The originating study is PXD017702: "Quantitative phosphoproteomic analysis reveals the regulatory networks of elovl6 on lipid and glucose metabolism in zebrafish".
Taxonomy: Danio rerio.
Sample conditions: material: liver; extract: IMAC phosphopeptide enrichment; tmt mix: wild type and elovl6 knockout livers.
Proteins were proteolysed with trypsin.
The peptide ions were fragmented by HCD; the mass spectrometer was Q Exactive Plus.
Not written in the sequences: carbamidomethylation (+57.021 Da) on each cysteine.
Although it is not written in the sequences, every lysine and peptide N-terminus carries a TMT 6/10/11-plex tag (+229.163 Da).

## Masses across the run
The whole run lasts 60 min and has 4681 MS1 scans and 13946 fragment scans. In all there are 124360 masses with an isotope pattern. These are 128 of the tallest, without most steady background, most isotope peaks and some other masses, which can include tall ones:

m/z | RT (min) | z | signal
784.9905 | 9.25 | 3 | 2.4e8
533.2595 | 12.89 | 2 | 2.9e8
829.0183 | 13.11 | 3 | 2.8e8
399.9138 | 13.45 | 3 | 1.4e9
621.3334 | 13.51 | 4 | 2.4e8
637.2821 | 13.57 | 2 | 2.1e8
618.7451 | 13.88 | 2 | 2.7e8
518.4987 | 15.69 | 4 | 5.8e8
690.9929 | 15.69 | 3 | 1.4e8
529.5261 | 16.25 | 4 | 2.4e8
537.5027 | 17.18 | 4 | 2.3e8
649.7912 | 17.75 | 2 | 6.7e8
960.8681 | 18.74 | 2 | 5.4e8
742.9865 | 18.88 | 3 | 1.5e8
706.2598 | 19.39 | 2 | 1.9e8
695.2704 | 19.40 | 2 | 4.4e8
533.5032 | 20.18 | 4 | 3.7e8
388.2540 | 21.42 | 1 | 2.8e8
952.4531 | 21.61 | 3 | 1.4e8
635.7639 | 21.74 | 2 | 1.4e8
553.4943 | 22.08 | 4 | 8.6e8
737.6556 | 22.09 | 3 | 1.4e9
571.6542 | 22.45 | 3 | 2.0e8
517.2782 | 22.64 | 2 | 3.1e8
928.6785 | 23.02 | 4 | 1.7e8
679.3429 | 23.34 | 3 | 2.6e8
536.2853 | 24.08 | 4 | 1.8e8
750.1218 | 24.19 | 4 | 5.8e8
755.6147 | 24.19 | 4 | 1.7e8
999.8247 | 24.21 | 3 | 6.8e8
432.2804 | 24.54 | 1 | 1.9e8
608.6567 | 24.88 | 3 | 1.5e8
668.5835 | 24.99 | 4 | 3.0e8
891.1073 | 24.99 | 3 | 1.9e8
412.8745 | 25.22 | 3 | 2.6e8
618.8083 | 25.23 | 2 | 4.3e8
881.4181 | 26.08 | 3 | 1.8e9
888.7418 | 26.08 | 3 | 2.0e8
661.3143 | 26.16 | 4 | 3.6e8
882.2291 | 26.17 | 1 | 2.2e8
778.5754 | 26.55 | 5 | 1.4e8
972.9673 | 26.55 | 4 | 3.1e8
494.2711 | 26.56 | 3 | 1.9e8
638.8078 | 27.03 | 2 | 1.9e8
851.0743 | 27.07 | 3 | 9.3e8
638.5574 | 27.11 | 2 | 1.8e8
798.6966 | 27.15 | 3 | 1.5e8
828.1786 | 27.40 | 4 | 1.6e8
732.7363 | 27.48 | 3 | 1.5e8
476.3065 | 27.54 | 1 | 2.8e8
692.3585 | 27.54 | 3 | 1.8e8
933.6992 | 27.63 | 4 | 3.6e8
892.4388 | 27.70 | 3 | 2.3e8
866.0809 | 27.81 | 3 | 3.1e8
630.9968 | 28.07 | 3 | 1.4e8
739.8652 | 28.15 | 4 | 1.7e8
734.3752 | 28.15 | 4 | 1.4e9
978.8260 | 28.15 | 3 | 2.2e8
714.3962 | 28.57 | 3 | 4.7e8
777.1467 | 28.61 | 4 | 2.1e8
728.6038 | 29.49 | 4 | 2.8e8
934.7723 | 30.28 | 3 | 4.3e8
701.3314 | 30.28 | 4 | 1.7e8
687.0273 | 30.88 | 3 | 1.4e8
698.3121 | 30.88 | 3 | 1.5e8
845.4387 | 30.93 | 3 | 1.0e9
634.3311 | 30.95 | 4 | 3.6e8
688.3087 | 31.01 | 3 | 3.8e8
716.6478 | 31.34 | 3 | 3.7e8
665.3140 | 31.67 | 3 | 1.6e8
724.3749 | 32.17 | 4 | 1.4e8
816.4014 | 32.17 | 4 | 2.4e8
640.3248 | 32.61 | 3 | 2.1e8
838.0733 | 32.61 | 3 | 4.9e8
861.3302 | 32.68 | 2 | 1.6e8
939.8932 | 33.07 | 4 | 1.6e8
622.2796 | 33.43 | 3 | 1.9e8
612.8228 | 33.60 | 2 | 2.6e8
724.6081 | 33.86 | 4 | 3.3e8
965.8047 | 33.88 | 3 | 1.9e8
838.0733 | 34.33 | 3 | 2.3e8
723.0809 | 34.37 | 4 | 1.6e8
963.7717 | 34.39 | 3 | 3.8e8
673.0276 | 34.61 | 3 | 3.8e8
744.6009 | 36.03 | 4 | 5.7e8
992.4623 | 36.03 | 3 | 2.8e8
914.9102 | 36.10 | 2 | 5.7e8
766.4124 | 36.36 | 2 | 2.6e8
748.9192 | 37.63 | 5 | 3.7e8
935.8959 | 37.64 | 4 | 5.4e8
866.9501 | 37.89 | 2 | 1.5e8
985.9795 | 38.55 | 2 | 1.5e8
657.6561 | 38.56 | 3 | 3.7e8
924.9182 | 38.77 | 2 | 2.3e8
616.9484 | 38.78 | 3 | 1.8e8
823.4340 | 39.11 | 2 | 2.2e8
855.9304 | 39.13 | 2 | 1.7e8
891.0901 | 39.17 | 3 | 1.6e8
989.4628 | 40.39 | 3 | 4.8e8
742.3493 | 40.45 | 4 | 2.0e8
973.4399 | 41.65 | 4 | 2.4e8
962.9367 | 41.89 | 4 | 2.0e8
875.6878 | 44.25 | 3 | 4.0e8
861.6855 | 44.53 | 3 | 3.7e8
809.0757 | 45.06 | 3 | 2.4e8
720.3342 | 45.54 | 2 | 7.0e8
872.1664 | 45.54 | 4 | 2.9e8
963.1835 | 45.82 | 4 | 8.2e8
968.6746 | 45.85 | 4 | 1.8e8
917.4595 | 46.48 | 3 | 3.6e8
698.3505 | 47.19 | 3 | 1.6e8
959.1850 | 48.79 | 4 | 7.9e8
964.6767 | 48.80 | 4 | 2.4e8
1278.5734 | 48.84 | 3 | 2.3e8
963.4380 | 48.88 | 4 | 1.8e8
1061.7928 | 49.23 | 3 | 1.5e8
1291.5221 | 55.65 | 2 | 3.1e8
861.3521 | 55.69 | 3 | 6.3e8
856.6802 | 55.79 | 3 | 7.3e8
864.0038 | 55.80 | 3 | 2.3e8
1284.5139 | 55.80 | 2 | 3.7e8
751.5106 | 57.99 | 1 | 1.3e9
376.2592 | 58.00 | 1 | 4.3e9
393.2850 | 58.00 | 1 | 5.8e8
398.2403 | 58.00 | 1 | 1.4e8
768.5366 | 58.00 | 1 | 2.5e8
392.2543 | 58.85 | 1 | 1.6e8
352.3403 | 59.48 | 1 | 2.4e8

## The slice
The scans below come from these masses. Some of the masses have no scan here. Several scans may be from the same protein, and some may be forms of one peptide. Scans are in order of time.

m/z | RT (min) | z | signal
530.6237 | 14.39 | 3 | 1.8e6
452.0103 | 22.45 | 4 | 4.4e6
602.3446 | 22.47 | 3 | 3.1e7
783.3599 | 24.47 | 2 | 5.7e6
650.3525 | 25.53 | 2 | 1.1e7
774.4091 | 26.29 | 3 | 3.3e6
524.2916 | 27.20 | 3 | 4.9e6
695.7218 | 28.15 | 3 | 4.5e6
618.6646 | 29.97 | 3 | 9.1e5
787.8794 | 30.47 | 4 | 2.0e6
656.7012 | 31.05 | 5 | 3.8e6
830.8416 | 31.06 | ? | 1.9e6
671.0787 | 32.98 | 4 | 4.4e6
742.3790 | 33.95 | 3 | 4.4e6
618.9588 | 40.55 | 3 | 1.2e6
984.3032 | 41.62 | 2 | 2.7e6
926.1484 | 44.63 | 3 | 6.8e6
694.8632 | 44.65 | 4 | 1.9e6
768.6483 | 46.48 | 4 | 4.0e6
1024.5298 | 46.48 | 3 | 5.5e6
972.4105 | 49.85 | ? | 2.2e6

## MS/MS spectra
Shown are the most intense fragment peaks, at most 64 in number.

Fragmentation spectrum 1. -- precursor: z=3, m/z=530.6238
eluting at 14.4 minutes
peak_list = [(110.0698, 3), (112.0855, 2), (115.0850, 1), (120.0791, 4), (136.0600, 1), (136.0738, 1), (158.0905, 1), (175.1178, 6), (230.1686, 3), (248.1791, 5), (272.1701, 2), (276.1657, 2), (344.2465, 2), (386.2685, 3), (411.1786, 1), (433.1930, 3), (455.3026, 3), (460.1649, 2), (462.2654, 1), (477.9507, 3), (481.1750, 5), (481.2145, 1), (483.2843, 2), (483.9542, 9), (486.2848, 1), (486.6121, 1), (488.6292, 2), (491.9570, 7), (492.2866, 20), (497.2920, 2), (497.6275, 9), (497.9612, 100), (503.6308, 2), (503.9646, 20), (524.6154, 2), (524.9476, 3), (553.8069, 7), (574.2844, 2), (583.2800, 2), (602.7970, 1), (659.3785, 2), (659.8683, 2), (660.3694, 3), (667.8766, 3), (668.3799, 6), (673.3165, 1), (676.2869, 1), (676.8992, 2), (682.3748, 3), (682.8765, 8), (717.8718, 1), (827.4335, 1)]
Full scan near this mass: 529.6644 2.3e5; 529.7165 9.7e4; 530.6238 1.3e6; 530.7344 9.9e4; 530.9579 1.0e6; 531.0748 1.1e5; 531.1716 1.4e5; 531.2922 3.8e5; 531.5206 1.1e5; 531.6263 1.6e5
Candidate peptides: no reliable match

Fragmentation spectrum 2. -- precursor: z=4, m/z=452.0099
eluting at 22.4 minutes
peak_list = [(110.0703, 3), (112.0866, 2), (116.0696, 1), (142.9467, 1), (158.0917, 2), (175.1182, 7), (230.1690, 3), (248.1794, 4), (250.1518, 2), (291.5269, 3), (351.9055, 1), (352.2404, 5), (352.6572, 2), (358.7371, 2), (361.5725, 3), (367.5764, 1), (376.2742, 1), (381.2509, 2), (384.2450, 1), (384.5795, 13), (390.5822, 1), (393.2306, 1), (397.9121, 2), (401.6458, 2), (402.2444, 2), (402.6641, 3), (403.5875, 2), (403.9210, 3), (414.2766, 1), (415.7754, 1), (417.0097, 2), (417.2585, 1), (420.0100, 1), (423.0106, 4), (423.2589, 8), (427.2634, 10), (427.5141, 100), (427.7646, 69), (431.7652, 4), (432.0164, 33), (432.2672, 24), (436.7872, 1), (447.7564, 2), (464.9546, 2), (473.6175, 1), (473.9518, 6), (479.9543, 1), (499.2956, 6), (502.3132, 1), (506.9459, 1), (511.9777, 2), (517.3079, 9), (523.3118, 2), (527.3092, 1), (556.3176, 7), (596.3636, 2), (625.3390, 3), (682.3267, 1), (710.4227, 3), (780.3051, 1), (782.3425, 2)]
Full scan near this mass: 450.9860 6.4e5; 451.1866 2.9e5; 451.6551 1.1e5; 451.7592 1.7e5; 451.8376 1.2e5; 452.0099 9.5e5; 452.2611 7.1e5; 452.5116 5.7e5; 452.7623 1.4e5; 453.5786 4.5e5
Candidate peptides: {"EKRPLS[Phospho]GPNIR": "99%"}
Source protein: non-specific serine/threonine protein kinase (pak4, F1QZR2)
Annotation: 112.0866 [R-NH3 immonium]; 158.0917 [y1-NH3]; 175.1182 [y1]; 230.1690 [whole tag]; 250.1518 [y4²⁺]; 291.5269 [b3³⁺]; 358.7371 [b2²⁺]; 361.5725 [b5³⁺]; 402.2444 [y3]; 427.5141 [parent-H3PO4⁴⁺]; 427.7646 [parent-H3PO4⁴⁺+i]; 436.7872 [b3²⁺]; 447.7564 [parent-NH3⁴⁺]; 499.2956 [y4]; 556.3176 [y5]; 625.3390 [y6-H3PO4]; 710.4227 [b9-H3PO4²⁺]

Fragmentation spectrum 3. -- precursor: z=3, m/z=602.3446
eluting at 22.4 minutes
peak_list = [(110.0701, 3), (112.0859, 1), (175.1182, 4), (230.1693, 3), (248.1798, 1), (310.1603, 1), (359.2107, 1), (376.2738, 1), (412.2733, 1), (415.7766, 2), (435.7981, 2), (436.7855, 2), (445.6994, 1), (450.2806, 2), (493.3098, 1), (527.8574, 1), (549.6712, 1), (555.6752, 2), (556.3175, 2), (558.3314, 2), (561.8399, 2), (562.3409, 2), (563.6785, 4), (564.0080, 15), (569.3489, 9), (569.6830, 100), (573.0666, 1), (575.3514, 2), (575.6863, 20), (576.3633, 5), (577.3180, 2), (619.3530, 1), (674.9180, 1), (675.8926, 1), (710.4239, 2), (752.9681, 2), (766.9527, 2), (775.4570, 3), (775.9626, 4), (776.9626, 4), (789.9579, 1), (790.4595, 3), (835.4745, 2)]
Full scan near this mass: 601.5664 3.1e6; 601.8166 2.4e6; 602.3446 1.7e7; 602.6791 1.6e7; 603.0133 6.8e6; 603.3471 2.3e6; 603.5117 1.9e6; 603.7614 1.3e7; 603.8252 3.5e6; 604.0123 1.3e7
Same neutral mass as scan 2, in a different charge state and at about the same time. The peaks in common include scan 2's b3²⁺, y1 and y5.
Candidate peptides: {"EKRPLS[Phospho]GPNIR": "98%"}
Source protein: non-specific serine/threonine protein kinase (pak4, F1QZR2)
Annotation: 112.0859 [R-NH3 immonium]; 175.1182 [y1]; 230.1693 [whole tag]; 359.2107 [b1]; 436.7855 [b3²⁺]; 556.3175 [y5]; 569.6830 [parent-H3PO4³⁺]; 576.3633 [b6-H3PO4²⁺]; 674.9180 [y10-H3PO4²⁺]; 710.4239 [b9-H3PO4²⁺]; 835.4745 [y8-H3PO4]

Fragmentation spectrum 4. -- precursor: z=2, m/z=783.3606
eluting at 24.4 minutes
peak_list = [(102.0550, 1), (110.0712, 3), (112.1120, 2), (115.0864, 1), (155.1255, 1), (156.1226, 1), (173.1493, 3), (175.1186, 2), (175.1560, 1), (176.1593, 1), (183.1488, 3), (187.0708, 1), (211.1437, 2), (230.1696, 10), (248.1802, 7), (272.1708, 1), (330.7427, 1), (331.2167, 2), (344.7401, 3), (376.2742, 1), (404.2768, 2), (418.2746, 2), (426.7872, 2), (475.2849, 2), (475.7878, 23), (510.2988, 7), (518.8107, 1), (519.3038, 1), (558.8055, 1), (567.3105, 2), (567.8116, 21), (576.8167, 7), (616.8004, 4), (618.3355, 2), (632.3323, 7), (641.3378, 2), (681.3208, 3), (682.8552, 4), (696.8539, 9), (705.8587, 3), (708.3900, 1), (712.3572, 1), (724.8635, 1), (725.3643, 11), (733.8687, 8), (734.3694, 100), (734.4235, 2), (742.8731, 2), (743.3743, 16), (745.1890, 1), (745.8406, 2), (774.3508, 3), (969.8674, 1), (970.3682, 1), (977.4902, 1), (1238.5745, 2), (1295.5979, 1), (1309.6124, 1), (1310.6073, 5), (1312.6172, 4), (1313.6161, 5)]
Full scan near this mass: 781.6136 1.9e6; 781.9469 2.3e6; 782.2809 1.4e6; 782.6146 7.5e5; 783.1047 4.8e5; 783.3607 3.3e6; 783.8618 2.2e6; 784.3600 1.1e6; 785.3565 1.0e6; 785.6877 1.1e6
Candidate peptides: no confident match

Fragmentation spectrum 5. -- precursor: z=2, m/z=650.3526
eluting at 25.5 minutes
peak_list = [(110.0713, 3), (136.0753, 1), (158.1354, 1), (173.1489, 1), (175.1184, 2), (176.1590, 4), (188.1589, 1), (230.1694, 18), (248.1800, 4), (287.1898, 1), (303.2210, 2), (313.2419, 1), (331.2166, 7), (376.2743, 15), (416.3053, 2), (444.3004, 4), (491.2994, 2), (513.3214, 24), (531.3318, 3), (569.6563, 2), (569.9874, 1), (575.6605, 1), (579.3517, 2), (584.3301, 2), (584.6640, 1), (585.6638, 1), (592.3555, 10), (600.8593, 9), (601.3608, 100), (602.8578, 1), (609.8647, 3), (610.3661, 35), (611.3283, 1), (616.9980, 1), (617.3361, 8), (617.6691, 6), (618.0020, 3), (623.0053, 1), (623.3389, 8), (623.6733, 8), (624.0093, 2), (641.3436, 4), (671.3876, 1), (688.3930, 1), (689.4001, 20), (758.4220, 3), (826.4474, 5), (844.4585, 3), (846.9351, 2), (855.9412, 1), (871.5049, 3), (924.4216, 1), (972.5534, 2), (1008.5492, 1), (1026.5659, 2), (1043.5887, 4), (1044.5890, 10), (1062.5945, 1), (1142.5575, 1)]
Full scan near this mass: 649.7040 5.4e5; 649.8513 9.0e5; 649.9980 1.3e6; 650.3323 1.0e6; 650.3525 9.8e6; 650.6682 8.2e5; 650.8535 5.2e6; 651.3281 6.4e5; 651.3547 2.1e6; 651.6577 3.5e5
Candidate peptides: {"TLS[Phospho]PTDK": "99%"}
Source protein: Zinc finger FYVE domain-containing protein 16 isoform X1 (zfyve16, A0AC58GL23)
Annotation: 230.1694 [whole tag]; 303.2210 [a1]; 331.2166 [b1]; 376.2743 [y1]; 416.3053 [a2]; 444.3004 [b2]; 491.2994 [y2]; 513.3214 [b3-H3PO4]; 601.3608 [parent-H3PO4²⁺]; 641.3436 [parent-H2O²⁺]; 671.3876 [y4-H2O]; 689.4001 [y4]; 758.4220 [y5-H3PO4]; 826.4474 [b6-H3PO4]; 871.5049 [y6-H3PO4]; 924.4216 [b6]

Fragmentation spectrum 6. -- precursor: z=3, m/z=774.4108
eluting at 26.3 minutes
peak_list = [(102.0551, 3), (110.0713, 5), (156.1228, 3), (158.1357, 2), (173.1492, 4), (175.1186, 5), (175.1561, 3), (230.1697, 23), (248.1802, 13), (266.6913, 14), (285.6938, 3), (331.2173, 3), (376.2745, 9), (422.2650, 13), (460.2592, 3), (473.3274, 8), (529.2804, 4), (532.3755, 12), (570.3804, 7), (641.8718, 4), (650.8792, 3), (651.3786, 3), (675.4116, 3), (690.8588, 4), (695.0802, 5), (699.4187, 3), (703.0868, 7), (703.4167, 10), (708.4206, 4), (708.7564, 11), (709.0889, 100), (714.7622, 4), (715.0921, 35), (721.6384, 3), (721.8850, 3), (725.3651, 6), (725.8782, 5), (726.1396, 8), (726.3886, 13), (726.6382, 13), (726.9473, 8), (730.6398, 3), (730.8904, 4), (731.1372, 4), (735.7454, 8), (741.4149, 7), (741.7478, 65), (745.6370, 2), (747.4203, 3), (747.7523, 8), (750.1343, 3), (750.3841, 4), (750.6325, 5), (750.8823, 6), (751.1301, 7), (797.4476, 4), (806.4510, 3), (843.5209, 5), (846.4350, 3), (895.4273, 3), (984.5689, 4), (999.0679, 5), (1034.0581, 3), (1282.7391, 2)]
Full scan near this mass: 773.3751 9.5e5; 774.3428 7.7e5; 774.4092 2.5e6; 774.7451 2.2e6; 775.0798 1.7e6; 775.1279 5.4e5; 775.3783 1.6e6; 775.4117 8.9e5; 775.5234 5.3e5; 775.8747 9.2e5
Candidate peptides: {"TES[Phospho]VEKVS[Phospho]PVDKR": "55%"}
Source protein: Tight junction protein 1 isoform X1 (tjp1b, A0AC58IYV1), if the peptide is right
Annotation: 102.0551 [E immonium]; 175.1186 [y1]; 230.1697 [whole tag]; 266.6913 [y2²⁺]; 331.2173 [b1]; 422.2650 [y5²⁺]; 460.2592 [b2]; 529.2804 [b3-H3PO4]; 532.3755 [y2]; 690.8588 [b8-H3PO4²⁺]; 741.7478 [parent-H3PO4³⁺]; 843.5209 [y5]; 846.4350 [b11-H3PO4²⁺]; 895.4273 [b11²⁺]

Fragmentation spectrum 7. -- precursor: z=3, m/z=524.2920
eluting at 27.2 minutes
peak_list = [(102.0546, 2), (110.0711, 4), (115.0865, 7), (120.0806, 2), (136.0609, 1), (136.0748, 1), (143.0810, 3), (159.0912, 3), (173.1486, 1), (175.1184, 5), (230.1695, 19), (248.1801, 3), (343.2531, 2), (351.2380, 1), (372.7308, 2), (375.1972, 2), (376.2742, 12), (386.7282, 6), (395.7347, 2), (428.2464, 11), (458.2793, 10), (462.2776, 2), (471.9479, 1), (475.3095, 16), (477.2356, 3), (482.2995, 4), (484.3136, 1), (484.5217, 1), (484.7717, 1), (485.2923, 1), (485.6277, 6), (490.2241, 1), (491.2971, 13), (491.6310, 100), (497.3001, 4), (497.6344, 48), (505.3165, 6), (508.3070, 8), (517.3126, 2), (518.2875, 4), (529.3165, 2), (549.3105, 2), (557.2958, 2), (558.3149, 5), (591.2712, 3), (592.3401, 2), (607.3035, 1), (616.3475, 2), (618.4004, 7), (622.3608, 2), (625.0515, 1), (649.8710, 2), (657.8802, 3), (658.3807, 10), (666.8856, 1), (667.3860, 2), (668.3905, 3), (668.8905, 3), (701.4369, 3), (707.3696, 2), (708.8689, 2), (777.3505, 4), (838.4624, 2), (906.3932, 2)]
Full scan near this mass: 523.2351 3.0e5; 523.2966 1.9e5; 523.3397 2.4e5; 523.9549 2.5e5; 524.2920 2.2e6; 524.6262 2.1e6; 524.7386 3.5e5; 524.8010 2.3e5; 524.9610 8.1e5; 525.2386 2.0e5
Candidate peptides: {"LDASRT[Phospho]LEK": "95%"}
Source protein: Septin (septin7a, Q4V966)
Annotation: 102.0546 [E immonium]; 230.1695 [whole tag]; 343.2531 [b1]; 376.2742 [y1]; 386.7282 [b5²⁺]; 428.2464 [b6-H3PO4²⁺]; 458.2793 [b2]; 477.2356 [b6²⁺]; 491.6310 [parent-H3PO4³⁺]; 505.3165 [y2]; 508.3070 [y7-H3PO4²⁺]; 518.2875 [parent-H2O³⁺]; 529.3165 [b3]; 549.3105 [b8-H3PO4²⁺]; 557.2958 [y7²⁺]; 616.3475 [b4]; 618.4004 [y3]; 701.4369 [y4-H3PO4]

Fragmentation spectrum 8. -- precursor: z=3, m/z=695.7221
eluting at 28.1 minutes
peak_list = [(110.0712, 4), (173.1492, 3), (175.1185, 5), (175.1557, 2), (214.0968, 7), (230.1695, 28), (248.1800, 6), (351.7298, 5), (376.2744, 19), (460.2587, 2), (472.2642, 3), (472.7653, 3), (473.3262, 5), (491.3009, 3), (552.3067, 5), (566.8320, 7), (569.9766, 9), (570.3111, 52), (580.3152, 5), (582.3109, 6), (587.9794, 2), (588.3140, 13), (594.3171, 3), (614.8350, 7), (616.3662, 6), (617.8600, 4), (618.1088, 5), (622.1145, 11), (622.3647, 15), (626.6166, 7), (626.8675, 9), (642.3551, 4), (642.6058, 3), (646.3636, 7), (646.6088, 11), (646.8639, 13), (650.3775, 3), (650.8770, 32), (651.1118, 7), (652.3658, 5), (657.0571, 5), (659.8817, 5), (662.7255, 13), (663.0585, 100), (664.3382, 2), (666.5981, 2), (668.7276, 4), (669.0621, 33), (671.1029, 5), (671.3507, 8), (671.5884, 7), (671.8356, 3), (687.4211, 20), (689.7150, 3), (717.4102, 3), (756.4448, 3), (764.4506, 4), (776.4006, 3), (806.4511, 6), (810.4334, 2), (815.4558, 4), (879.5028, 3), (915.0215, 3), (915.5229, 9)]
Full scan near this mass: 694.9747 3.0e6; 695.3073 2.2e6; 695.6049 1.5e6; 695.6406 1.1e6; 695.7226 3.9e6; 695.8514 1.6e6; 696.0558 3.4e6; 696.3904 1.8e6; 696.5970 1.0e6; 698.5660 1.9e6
Candidate peptides: {"TESVEKVS[Phospho]PVDK": "99%"}
Source protein: Tight junction protein 1 isoform X1 (tjp1b, A0AC58IYV1)
Annotation: 230.1695 [whole tag]; 376.2744 [y1]; 460.2587 [b2]; 491.3009 [y2]; 566.8320 [b6²⁺]; 616.3662 [b7²⁺]; 646.3636 [b4]; 646.8639 [y7-H2O²⁺]; 650.8770 [b8-H3PO4²⁺]; 663.0585 [parent-H3PO4³⁺]; 687.4211 [y4]; 689.7150 [parent-H2O³⁺]; 756.4448 [y5-H3PO4]; 764.4506 [y10-H3PO4²⁺]; 806.4511 [b11-H3PO4²⁺]

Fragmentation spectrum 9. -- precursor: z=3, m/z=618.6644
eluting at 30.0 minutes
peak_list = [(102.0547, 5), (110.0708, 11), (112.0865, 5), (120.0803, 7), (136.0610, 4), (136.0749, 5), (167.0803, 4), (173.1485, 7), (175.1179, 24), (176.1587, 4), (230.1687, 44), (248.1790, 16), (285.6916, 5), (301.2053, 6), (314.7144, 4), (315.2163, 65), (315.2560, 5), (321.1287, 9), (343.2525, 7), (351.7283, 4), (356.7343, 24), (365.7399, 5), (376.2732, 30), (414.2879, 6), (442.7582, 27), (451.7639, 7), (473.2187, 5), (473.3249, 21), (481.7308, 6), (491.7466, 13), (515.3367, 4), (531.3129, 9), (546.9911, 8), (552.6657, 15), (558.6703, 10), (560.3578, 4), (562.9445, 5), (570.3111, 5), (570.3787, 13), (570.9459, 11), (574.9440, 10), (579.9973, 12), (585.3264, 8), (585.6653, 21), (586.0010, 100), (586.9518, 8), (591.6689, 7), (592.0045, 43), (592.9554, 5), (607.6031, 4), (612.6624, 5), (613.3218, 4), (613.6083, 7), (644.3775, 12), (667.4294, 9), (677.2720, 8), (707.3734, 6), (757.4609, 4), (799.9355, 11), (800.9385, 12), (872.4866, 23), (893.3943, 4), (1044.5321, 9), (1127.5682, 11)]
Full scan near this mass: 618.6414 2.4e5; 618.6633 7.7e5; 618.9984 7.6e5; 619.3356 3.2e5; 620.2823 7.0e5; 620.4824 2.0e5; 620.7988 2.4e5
Candidate peptides: {"LATELDGDT[Phospho]PKR": "99%"}
Source protein: [histone H3]-lysine(36) N-trimethyltransferase (setd2, F1QJI9)
Annotation: 102.0547 [E immonium]; 112.0865 [R-NH3 immonium]; 175.1179 [y1]; 230.1687 [whole tag]; 315.2163 [y3²⁺]; 315.2560 [a1]; 343.2525 [b1]; 356.7343 [y4-H3PO4²⁺]; 414.2879 [b2]; 442.7582 [y6-H3PO4²⁺]; 491.7466 [y6²⁺]; 515.3367 [b3]; 586.0010 [parent-H3PO4³⁺]; 612.6624 [parent-H2O³⁺]; 644.3775 [b4]; 707.3734 [y11-H3PO4²⁺]; 757.4609 [b5]; 872.4866 [b6]; 1044.5321 [b8]; 1127.5682 [b9-H3PO4]

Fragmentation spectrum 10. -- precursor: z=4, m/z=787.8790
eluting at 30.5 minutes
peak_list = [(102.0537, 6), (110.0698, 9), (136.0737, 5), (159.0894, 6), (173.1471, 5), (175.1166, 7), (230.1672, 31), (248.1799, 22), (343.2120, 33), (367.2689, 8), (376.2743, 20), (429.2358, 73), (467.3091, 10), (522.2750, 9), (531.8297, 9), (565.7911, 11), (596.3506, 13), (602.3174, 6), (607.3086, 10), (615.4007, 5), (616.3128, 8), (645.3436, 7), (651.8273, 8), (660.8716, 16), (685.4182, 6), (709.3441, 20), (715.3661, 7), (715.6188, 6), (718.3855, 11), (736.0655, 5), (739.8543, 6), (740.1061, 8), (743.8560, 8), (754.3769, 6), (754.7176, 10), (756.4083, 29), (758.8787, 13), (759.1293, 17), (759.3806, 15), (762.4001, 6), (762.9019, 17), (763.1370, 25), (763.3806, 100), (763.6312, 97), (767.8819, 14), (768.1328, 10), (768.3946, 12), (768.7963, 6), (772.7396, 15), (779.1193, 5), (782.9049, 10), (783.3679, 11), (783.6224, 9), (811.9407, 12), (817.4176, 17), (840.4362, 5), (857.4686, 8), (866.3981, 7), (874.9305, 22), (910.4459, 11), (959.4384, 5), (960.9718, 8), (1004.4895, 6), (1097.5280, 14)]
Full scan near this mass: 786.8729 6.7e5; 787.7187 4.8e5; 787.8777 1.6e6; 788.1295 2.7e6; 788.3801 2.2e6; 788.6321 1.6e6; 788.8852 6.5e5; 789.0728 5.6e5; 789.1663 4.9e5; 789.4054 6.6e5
Candidate peptides: {"RLADGDWSTADS[Phospho]EDEEEAEKK": "99%"}
Source protein: Snurportin-1 isoform X1 (snupn, A0AC58IUH3)
Annotation: 102.0537 [E immonium]; 159.0894 [W immonium]; 230.1672 [whole tag]; 343.2120 [b4²⁺]; 367.2689 [y2²⁺]; 376.2743 [y1]; 429.2358 [b6²⁺]; 467.3091 [y4²⁺]; 522.2750 [b7²⁺]; 531.8297 [y5²⁺]; 565.7911 [b8²⁺]; 596.3506 [y6²⁺]; 607.3086 [b9-H2O²⁺]; 616.3128 [b9²⁺]; 651.8273 [b10²⁺]; 660.8716 [y7²⁺]; 685.4182 [b4]; 709.3441 [b11²⁺]; 718.3855 [y8²⁺]; 743.8560 [b12-H3PO4²⁺]; 763.3806 [parent-H3PO4⁴⁺]; 763.6312 [parent-H3PO4⁴⁺+i]; 782.9049 [y9²⁺]; 783.3679 [parent-H2O⁴⁺]; 783.6224 [parent-NH3⁴⁺]; 817.4176 [y10-H3PO4²⁺]; 840.4362 [b6-NH3]; 857.4686 [b6]; 866.3981 [y10²⁺]; 874.9305 [y11-H3PO4²⁺]; 910.4459 [y12-H3PO4²⁺]; 959.4384 [y12²⁺]; 960.9718 [y13-H3PO4²⁺]; 1004.4895 [y14-H3PO4²⁺]; 1097.5280 [y15-H3PO4²⁺]

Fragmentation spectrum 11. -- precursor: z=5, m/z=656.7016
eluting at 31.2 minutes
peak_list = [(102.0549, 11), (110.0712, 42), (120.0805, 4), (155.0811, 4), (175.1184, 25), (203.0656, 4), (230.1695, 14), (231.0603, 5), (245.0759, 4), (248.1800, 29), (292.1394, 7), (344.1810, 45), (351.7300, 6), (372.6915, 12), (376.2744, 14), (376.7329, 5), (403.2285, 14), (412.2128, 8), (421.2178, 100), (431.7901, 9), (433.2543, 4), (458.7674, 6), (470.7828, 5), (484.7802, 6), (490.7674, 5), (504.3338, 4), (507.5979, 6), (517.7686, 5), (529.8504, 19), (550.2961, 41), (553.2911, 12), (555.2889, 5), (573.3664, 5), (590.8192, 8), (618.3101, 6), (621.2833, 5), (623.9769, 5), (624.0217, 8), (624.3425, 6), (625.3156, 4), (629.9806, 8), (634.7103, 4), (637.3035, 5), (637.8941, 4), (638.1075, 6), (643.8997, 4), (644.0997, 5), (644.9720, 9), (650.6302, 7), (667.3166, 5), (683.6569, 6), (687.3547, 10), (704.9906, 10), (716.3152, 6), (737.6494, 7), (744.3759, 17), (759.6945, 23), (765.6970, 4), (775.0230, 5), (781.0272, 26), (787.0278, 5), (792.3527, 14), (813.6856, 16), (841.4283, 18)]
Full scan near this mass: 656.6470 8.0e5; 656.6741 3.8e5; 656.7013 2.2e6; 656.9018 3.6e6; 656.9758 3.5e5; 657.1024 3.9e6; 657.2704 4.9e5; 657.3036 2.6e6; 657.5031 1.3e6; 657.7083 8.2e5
Candidate peptides: not identified

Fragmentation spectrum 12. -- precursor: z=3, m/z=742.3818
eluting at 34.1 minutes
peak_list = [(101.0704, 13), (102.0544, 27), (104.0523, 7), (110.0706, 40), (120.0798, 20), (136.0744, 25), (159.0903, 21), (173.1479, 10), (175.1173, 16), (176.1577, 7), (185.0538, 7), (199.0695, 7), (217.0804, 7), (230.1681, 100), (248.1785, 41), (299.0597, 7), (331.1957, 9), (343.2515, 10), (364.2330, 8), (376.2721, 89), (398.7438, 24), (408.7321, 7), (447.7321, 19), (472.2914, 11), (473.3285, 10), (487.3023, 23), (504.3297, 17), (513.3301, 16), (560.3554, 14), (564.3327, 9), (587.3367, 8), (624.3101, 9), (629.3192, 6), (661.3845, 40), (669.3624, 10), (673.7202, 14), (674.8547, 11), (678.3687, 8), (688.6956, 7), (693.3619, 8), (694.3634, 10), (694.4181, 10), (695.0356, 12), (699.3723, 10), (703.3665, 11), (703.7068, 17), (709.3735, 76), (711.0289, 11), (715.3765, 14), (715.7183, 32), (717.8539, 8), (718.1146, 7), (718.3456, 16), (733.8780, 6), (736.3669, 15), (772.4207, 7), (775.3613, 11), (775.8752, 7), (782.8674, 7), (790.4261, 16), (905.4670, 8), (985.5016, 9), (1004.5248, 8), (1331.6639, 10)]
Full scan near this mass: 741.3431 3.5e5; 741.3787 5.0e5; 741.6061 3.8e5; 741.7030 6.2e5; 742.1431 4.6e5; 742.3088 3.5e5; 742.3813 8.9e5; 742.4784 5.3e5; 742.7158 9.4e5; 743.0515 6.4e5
Candidate peptides: {"LEVRS[Phospho]PTEVDEPGMK": "99%"}
Source protein: [histone H3]-lysine(36) N-trimethyltransferase (setd2, F1QJI9)
Annotation: 102.0544 [E immonium]; 104.0523 [M immonium]; 230.1681 [whole tag]; 331.1957 [y4²⁺]; 343.2515 [b1]; 364.2330 [b4²⁺]; 376.2721 [y1]; 398.7438 [b5-H3PO4²⁺]; 447.7321 [b5²⁺]; 472.2914 [b2]; 564.3327 [y3]; 661.3845 [y4]; 669.3624 [b10-H3PO4²⁺]; 718.3456 [b10²⁺]; 733.8780 [b11-H3PO4²⁺]; 736.3669 [parent-H2O³⁺]; 772.4207 [y5-H2O]; 782.8674 [b11²⁺]; 790.4261 [y5]; 1004.5248 [y7]; 1331.6639 [y10]

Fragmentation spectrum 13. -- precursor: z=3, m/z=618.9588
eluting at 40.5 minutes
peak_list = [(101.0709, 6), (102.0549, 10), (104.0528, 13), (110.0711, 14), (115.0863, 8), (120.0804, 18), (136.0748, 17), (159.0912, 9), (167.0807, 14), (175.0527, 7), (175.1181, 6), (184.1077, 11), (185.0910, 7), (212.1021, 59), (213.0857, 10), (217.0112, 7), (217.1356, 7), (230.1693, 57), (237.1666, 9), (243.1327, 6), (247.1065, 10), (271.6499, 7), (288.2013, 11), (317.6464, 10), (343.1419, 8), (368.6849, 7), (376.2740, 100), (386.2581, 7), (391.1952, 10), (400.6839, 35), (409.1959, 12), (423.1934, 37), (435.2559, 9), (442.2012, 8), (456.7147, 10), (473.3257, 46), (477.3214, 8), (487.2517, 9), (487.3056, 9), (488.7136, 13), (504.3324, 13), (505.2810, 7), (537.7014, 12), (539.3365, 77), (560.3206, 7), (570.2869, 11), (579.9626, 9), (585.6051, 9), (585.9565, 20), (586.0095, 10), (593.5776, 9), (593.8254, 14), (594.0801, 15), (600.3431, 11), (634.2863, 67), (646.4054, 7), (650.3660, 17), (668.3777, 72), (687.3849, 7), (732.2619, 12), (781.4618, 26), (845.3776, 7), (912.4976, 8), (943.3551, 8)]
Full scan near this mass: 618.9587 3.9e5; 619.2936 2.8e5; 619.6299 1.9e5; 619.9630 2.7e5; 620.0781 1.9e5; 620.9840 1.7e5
Candidate peptides: {"GMS[Phospho]M[Oxidation]PNMLEYK": "90%", "GM[Oxidation]S[Phospho]MPNMLEYK": "10%"}
Source protein: Actin-binding LIM protein 1 isoform X1 (ablim1b, A0AC58GVF0)
Annotation under the best match: 102.0549 [E immonium]; 104.0528 [M immonium]; 136.0748 [Y immonium]; 230.1693 [whole tag]; 343.1419 [internal PNM]; 376.2740 [y1]; 487.2517 [b3-H3PO4]; 539.3365 [y2]; 634.2863 [b4-H3PO4]; 650.3660 [y3-H2O]; 668.3777 [y3]; 732.2619 [b4]; 781.4618 [y4]; 845.3776 [b6-H3PO4]; 912.4976 [y5]; 943.3551 [b6]

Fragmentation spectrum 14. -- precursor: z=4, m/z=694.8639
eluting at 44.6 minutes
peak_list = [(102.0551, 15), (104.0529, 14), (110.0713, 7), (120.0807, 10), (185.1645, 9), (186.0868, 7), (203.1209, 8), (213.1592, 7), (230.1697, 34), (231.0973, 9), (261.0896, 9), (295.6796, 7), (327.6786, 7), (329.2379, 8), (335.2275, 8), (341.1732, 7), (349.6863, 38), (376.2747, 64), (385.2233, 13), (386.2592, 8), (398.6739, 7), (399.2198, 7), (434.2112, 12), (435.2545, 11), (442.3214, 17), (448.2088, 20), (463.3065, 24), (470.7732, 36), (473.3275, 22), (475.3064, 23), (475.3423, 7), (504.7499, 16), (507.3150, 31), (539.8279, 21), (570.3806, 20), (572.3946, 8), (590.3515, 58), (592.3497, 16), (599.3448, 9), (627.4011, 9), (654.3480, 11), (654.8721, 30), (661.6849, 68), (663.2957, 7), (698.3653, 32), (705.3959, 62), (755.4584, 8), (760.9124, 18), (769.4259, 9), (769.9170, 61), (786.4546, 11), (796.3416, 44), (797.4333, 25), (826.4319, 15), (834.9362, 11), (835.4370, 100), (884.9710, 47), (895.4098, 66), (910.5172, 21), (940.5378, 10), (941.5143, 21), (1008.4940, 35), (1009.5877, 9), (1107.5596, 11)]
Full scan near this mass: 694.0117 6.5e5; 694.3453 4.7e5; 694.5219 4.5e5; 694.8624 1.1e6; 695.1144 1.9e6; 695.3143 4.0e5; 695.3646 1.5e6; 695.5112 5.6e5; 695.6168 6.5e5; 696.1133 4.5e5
Candidate peptides: {"GVS[Phospho]QDVLVMETETEKESK": "99%"}
Source protein: Canalicular multispecific organic anion transporter 1 (abcc2, F1DB26)
Annotation: 102.0551 [E immonium]; 104.0529 [M immonium]; 185.1645 [internal VL-CO]; 213.1592 [internal VL]; 230.1697 [whole tag]; 231.0973 [internal ET]; 261.0896 [internal ME]; 376.2747 [y1]; 386.2592 [b2]; 463.3065 [y2]; 475.3064 [y4²⁺]; 539.8279 [y5²⁺]; 590.3515 [y6²⁺]; 592.3497 [y3]; 654.8721 [y7²⁺]; 698.3653 [b5-H3PO4]; 705.3959 [y8²⁺]; 760.9124 [y9-H2O²⁺]; 769.9170 [y9²⁺]; 796.3416 [b5]; 797.4333 [b6-H3PO4]; 826.4319 [y10-H2O²⁺]; 835.4370 [y10²⁺]; 884.9710 [y11²⁺]; 895.4098 [b6]; 910.5172 [b7-H3PO4]; 941.5143 [y12²⁺]; 1008.4940 [b7]; 1009.5877 [b8-H3PO4]; 1107.5596 [b8]

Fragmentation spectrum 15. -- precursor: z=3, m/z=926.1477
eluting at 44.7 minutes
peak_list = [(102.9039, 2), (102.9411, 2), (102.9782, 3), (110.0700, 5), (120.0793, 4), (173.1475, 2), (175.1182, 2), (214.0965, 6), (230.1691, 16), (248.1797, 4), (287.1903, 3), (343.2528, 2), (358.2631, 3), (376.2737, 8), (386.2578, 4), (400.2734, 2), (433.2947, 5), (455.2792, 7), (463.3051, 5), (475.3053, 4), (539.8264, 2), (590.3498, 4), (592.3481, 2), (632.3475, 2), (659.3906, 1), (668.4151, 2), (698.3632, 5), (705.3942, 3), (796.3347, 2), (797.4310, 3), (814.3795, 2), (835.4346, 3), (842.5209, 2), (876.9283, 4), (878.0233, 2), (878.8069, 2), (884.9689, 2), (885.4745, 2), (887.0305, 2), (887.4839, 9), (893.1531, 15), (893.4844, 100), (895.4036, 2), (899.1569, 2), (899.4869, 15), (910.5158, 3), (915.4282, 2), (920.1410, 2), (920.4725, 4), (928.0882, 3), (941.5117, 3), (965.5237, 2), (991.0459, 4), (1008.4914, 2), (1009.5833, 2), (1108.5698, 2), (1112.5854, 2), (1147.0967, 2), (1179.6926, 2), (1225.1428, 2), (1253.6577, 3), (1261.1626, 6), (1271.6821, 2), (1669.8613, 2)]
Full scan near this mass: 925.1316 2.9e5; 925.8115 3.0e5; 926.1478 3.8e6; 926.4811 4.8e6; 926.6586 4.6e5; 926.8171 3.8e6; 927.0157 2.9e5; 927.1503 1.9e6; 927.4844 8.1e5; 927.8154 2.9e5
Same neutral mass as scan 14, in a different charge state and at about the same time. Shared peaks include that scan's y3, y4²⁺, y5²⁺, y6²⁺, y8²⁺, y10²⁺, y11²⁺ and y12²⁺.
Candidate peptides: {"GVS[Phospho]QDVLVMETETEKESK": "99%"}
Source protein: Canalicular multispecific organic anion transporter 1 (abcc2, F1DB26)
Annotation: 230.1691 [whole tag]; 287.1903 [b1]; 358.2631 [a2]; 376.2737 [y1]; 386.2578 [b2]; 455.2792 [b3-H3PO4]; 463.3051 [y2]; 475.3053 [y4²⁺]; 539.8264 [y5²⁺]; 590.3498 [y6²⁺]; 592.3481 [y3]; 698.3632 [b5-H3PO4]; 705.3942 [y8²⁺]; 796.3347 [b5]; 797.4310 [b6-H3PO4]; 835.4346 [y10²⁺]; 884.9689 [y11²⁺]; 885.4745 [y11²⁺+i]; 893.4844 [parent-H3PO4³⁺]; 895.4036 [b6]; 910.5158 [b7-H3PO4]; 920.1410 [parent-H2O³⁺]; 920.4725 [parent-NH3³⁺]; 941.5117 [y12²⁺]; 991.0459 [y13²⁺]; 1008.4914 [b7]; 1009.5833 [b8-H3PO4]; 1108.5698 [b16-H3PO4²⁺]; 1112.5854 [y15²⁺]; 1147.0967 [y16-H3PO4²⁺]; 1179.6926 [y6]; 1669.8613 [y10]

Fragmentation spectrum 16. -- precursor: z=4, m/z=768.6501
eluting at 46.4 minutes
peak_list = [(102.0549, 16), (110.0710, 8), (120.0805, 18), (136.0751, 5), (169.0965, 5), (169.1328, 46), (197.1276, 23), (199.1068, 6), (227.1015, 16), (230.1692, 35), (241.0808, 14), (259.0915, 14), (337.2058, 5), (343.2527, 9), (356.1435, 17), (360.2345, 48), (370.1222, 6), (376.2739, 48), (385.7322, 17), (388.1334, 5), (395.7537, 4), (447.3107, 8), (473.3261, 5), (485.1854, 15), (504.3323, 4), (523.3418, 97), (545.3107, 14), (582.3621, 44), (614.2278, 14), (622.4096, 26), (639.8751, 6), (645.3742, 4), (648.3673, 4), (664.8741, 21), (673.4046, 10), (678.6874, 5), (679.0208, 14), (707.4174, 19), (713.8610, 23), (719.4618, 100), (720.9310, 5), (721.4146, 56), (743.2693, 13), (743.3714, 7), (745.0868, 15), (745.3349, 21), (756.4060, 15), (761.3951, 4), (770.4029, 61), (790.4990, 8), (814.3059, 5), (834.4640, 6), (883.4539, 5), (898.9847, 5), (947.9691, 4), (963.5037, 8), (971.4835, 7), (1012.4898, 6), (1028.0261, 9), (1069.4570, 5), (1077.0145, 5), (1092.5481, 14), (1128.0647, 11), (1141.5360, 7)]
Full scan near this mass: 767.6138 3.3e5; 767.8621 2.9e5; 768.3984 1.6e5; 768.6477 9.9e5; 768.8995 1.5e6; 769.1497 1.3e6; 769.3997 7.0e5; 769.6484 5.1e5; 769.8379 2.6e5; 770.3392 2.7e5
Candidate peptides: {"ISDES[Phospho]LDKIPEEEEEAPVFK": "98%"}
Source protein: Sodium-dependent phosphate transporter 2 isoform X1 (slc20a2, A0AC58G7F3)
Annotation: 102.0549 [E immonium]; 120.0805 [F immonium]; 169.0965 [internal AP]; 169.1328 [internal PV-CO]; 197.1276 [internal PV]; 199.1068 [internal PE-CO]; 227.1015 [internal PE]; 230.1692 [whole tag]; 241.0808 [internal EE-H2O]; 259.0915 [internal EE]; 343.2527 [b1]; 356.1435 [internal PEE]; 360.2345 [y4²⁺]; 370.1222 [internal EEE-H2O]; 376.2739 [y1]; 388.1334 [internal EEE]; 395.7537 [y5²⁺]; 485.1854 [internal PEEE]; 523.3418 [y2]; 545.3107 [b3]; 614.2278 [internal PEEEE]; 622.4096 [y3]; 664.8741 [b8-H3PO4²⁺]; 713.8610 [b8²⁺]; 719.4618 [y4]; 721.4146 [b9-H3PO4²⁺]; 743.2693 [internal PEEEEE]; 743.3714 [b5-H3PO4]; 761.3951 [b9-H2O²⁺]; 770.4029 [b9²⁺]; 790.4990 [y5]; 834.4640 [b11-H3PO4²⁺]; 883.4539 [b11²⁺]; 898.9847 [b12-H3PO4²⁺]; 947.9691 [b12²⁺]; 963.5037 [b13-H3PO4²⁺]; 971.4835 [b7-H3PO4]; 1012.4898 [b13²⁺]; 1028.0261 [b14-H3PO4²⁺]; 1069.4570 [b7]; 1077.0145 [b14²⁺]; 1092.5481 [b15-H3PO4²⁺]; 1128.0647 [b16-H3PO4²⁺]; 1141.5360 [b15²⁺]

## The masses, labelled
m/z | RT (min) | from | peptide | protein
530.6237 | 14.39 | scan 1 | unknown | -
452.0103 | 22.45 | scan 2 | EKRPLS[Phospho]GPNIR | pak4
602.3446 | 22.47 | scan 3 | EKRPLS[Phospho]GPNIR | pak4
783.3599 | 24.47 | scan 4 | unknown | -
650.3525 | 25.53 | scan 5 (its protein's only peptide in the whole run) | TLS[Phospho]PTDK | zfyve16 (rests on one peptide)
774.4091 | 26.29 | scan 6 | TES[Phospho]VEKVS[Phospho]PVDKR (uncertain) | tjp1b, if the peptide is right
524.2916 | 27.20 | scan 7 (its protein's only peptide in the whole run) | LDASRT[Phospho]LEK | septin7a (rests on one peptide)
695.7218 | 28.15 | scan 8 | TESVEKVS[Phospho]PVDK | tjp1b
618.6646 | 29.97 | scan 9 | LATELDGDT[Phospho]PKR | setd2
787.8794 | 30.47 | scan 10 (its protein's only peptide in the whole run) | RLADGDWSTADS[Phospho]EDEEEAEKK | snupn (rests on one peptide)
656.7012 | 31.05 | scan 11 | unknown | -
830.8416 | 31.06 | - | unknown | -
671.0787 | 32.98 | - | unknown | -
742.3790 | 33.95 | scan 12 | LEVRS[Phospho]PTEVDEPGMK | setd2
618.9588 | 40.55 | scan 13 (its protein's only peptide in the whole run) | GMS[Phospho]M[Oxidation]PNMLEYK (site uncertain) | ablim1b (rests on one peptide)
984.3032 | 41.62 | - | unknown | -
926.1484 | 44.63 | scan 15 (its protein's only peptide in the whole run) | GVS[Phospho]QDVLVMETETEKESK | abcc2 (rests on one peptide)
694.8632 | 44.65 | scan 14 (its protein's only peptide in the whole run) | GVS[Phospho]QDVLVMETETEKESK | abcc2 (rests on one peptide)
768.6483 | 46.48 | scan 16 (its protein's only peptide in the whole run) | ISDES[Phospho]LDKIPEEEEEAPVFK | slc20a2 (rests on one peptide)
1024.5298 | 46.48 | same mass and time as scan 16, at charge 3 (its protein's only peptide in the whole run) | ISDES[Phospho]LDKIPEEEEEAPVFK | slc20a2 (rests on one peptide)
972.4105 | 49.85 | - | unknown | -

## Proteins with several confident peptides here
- Scans 9 and 12: 2 peptides of [histone H3]-lysine(36) N-trimethyltransferase (setd2, F1QJI9). These scans cover residues 660-674 and 1706-1717 of its 2737 residues.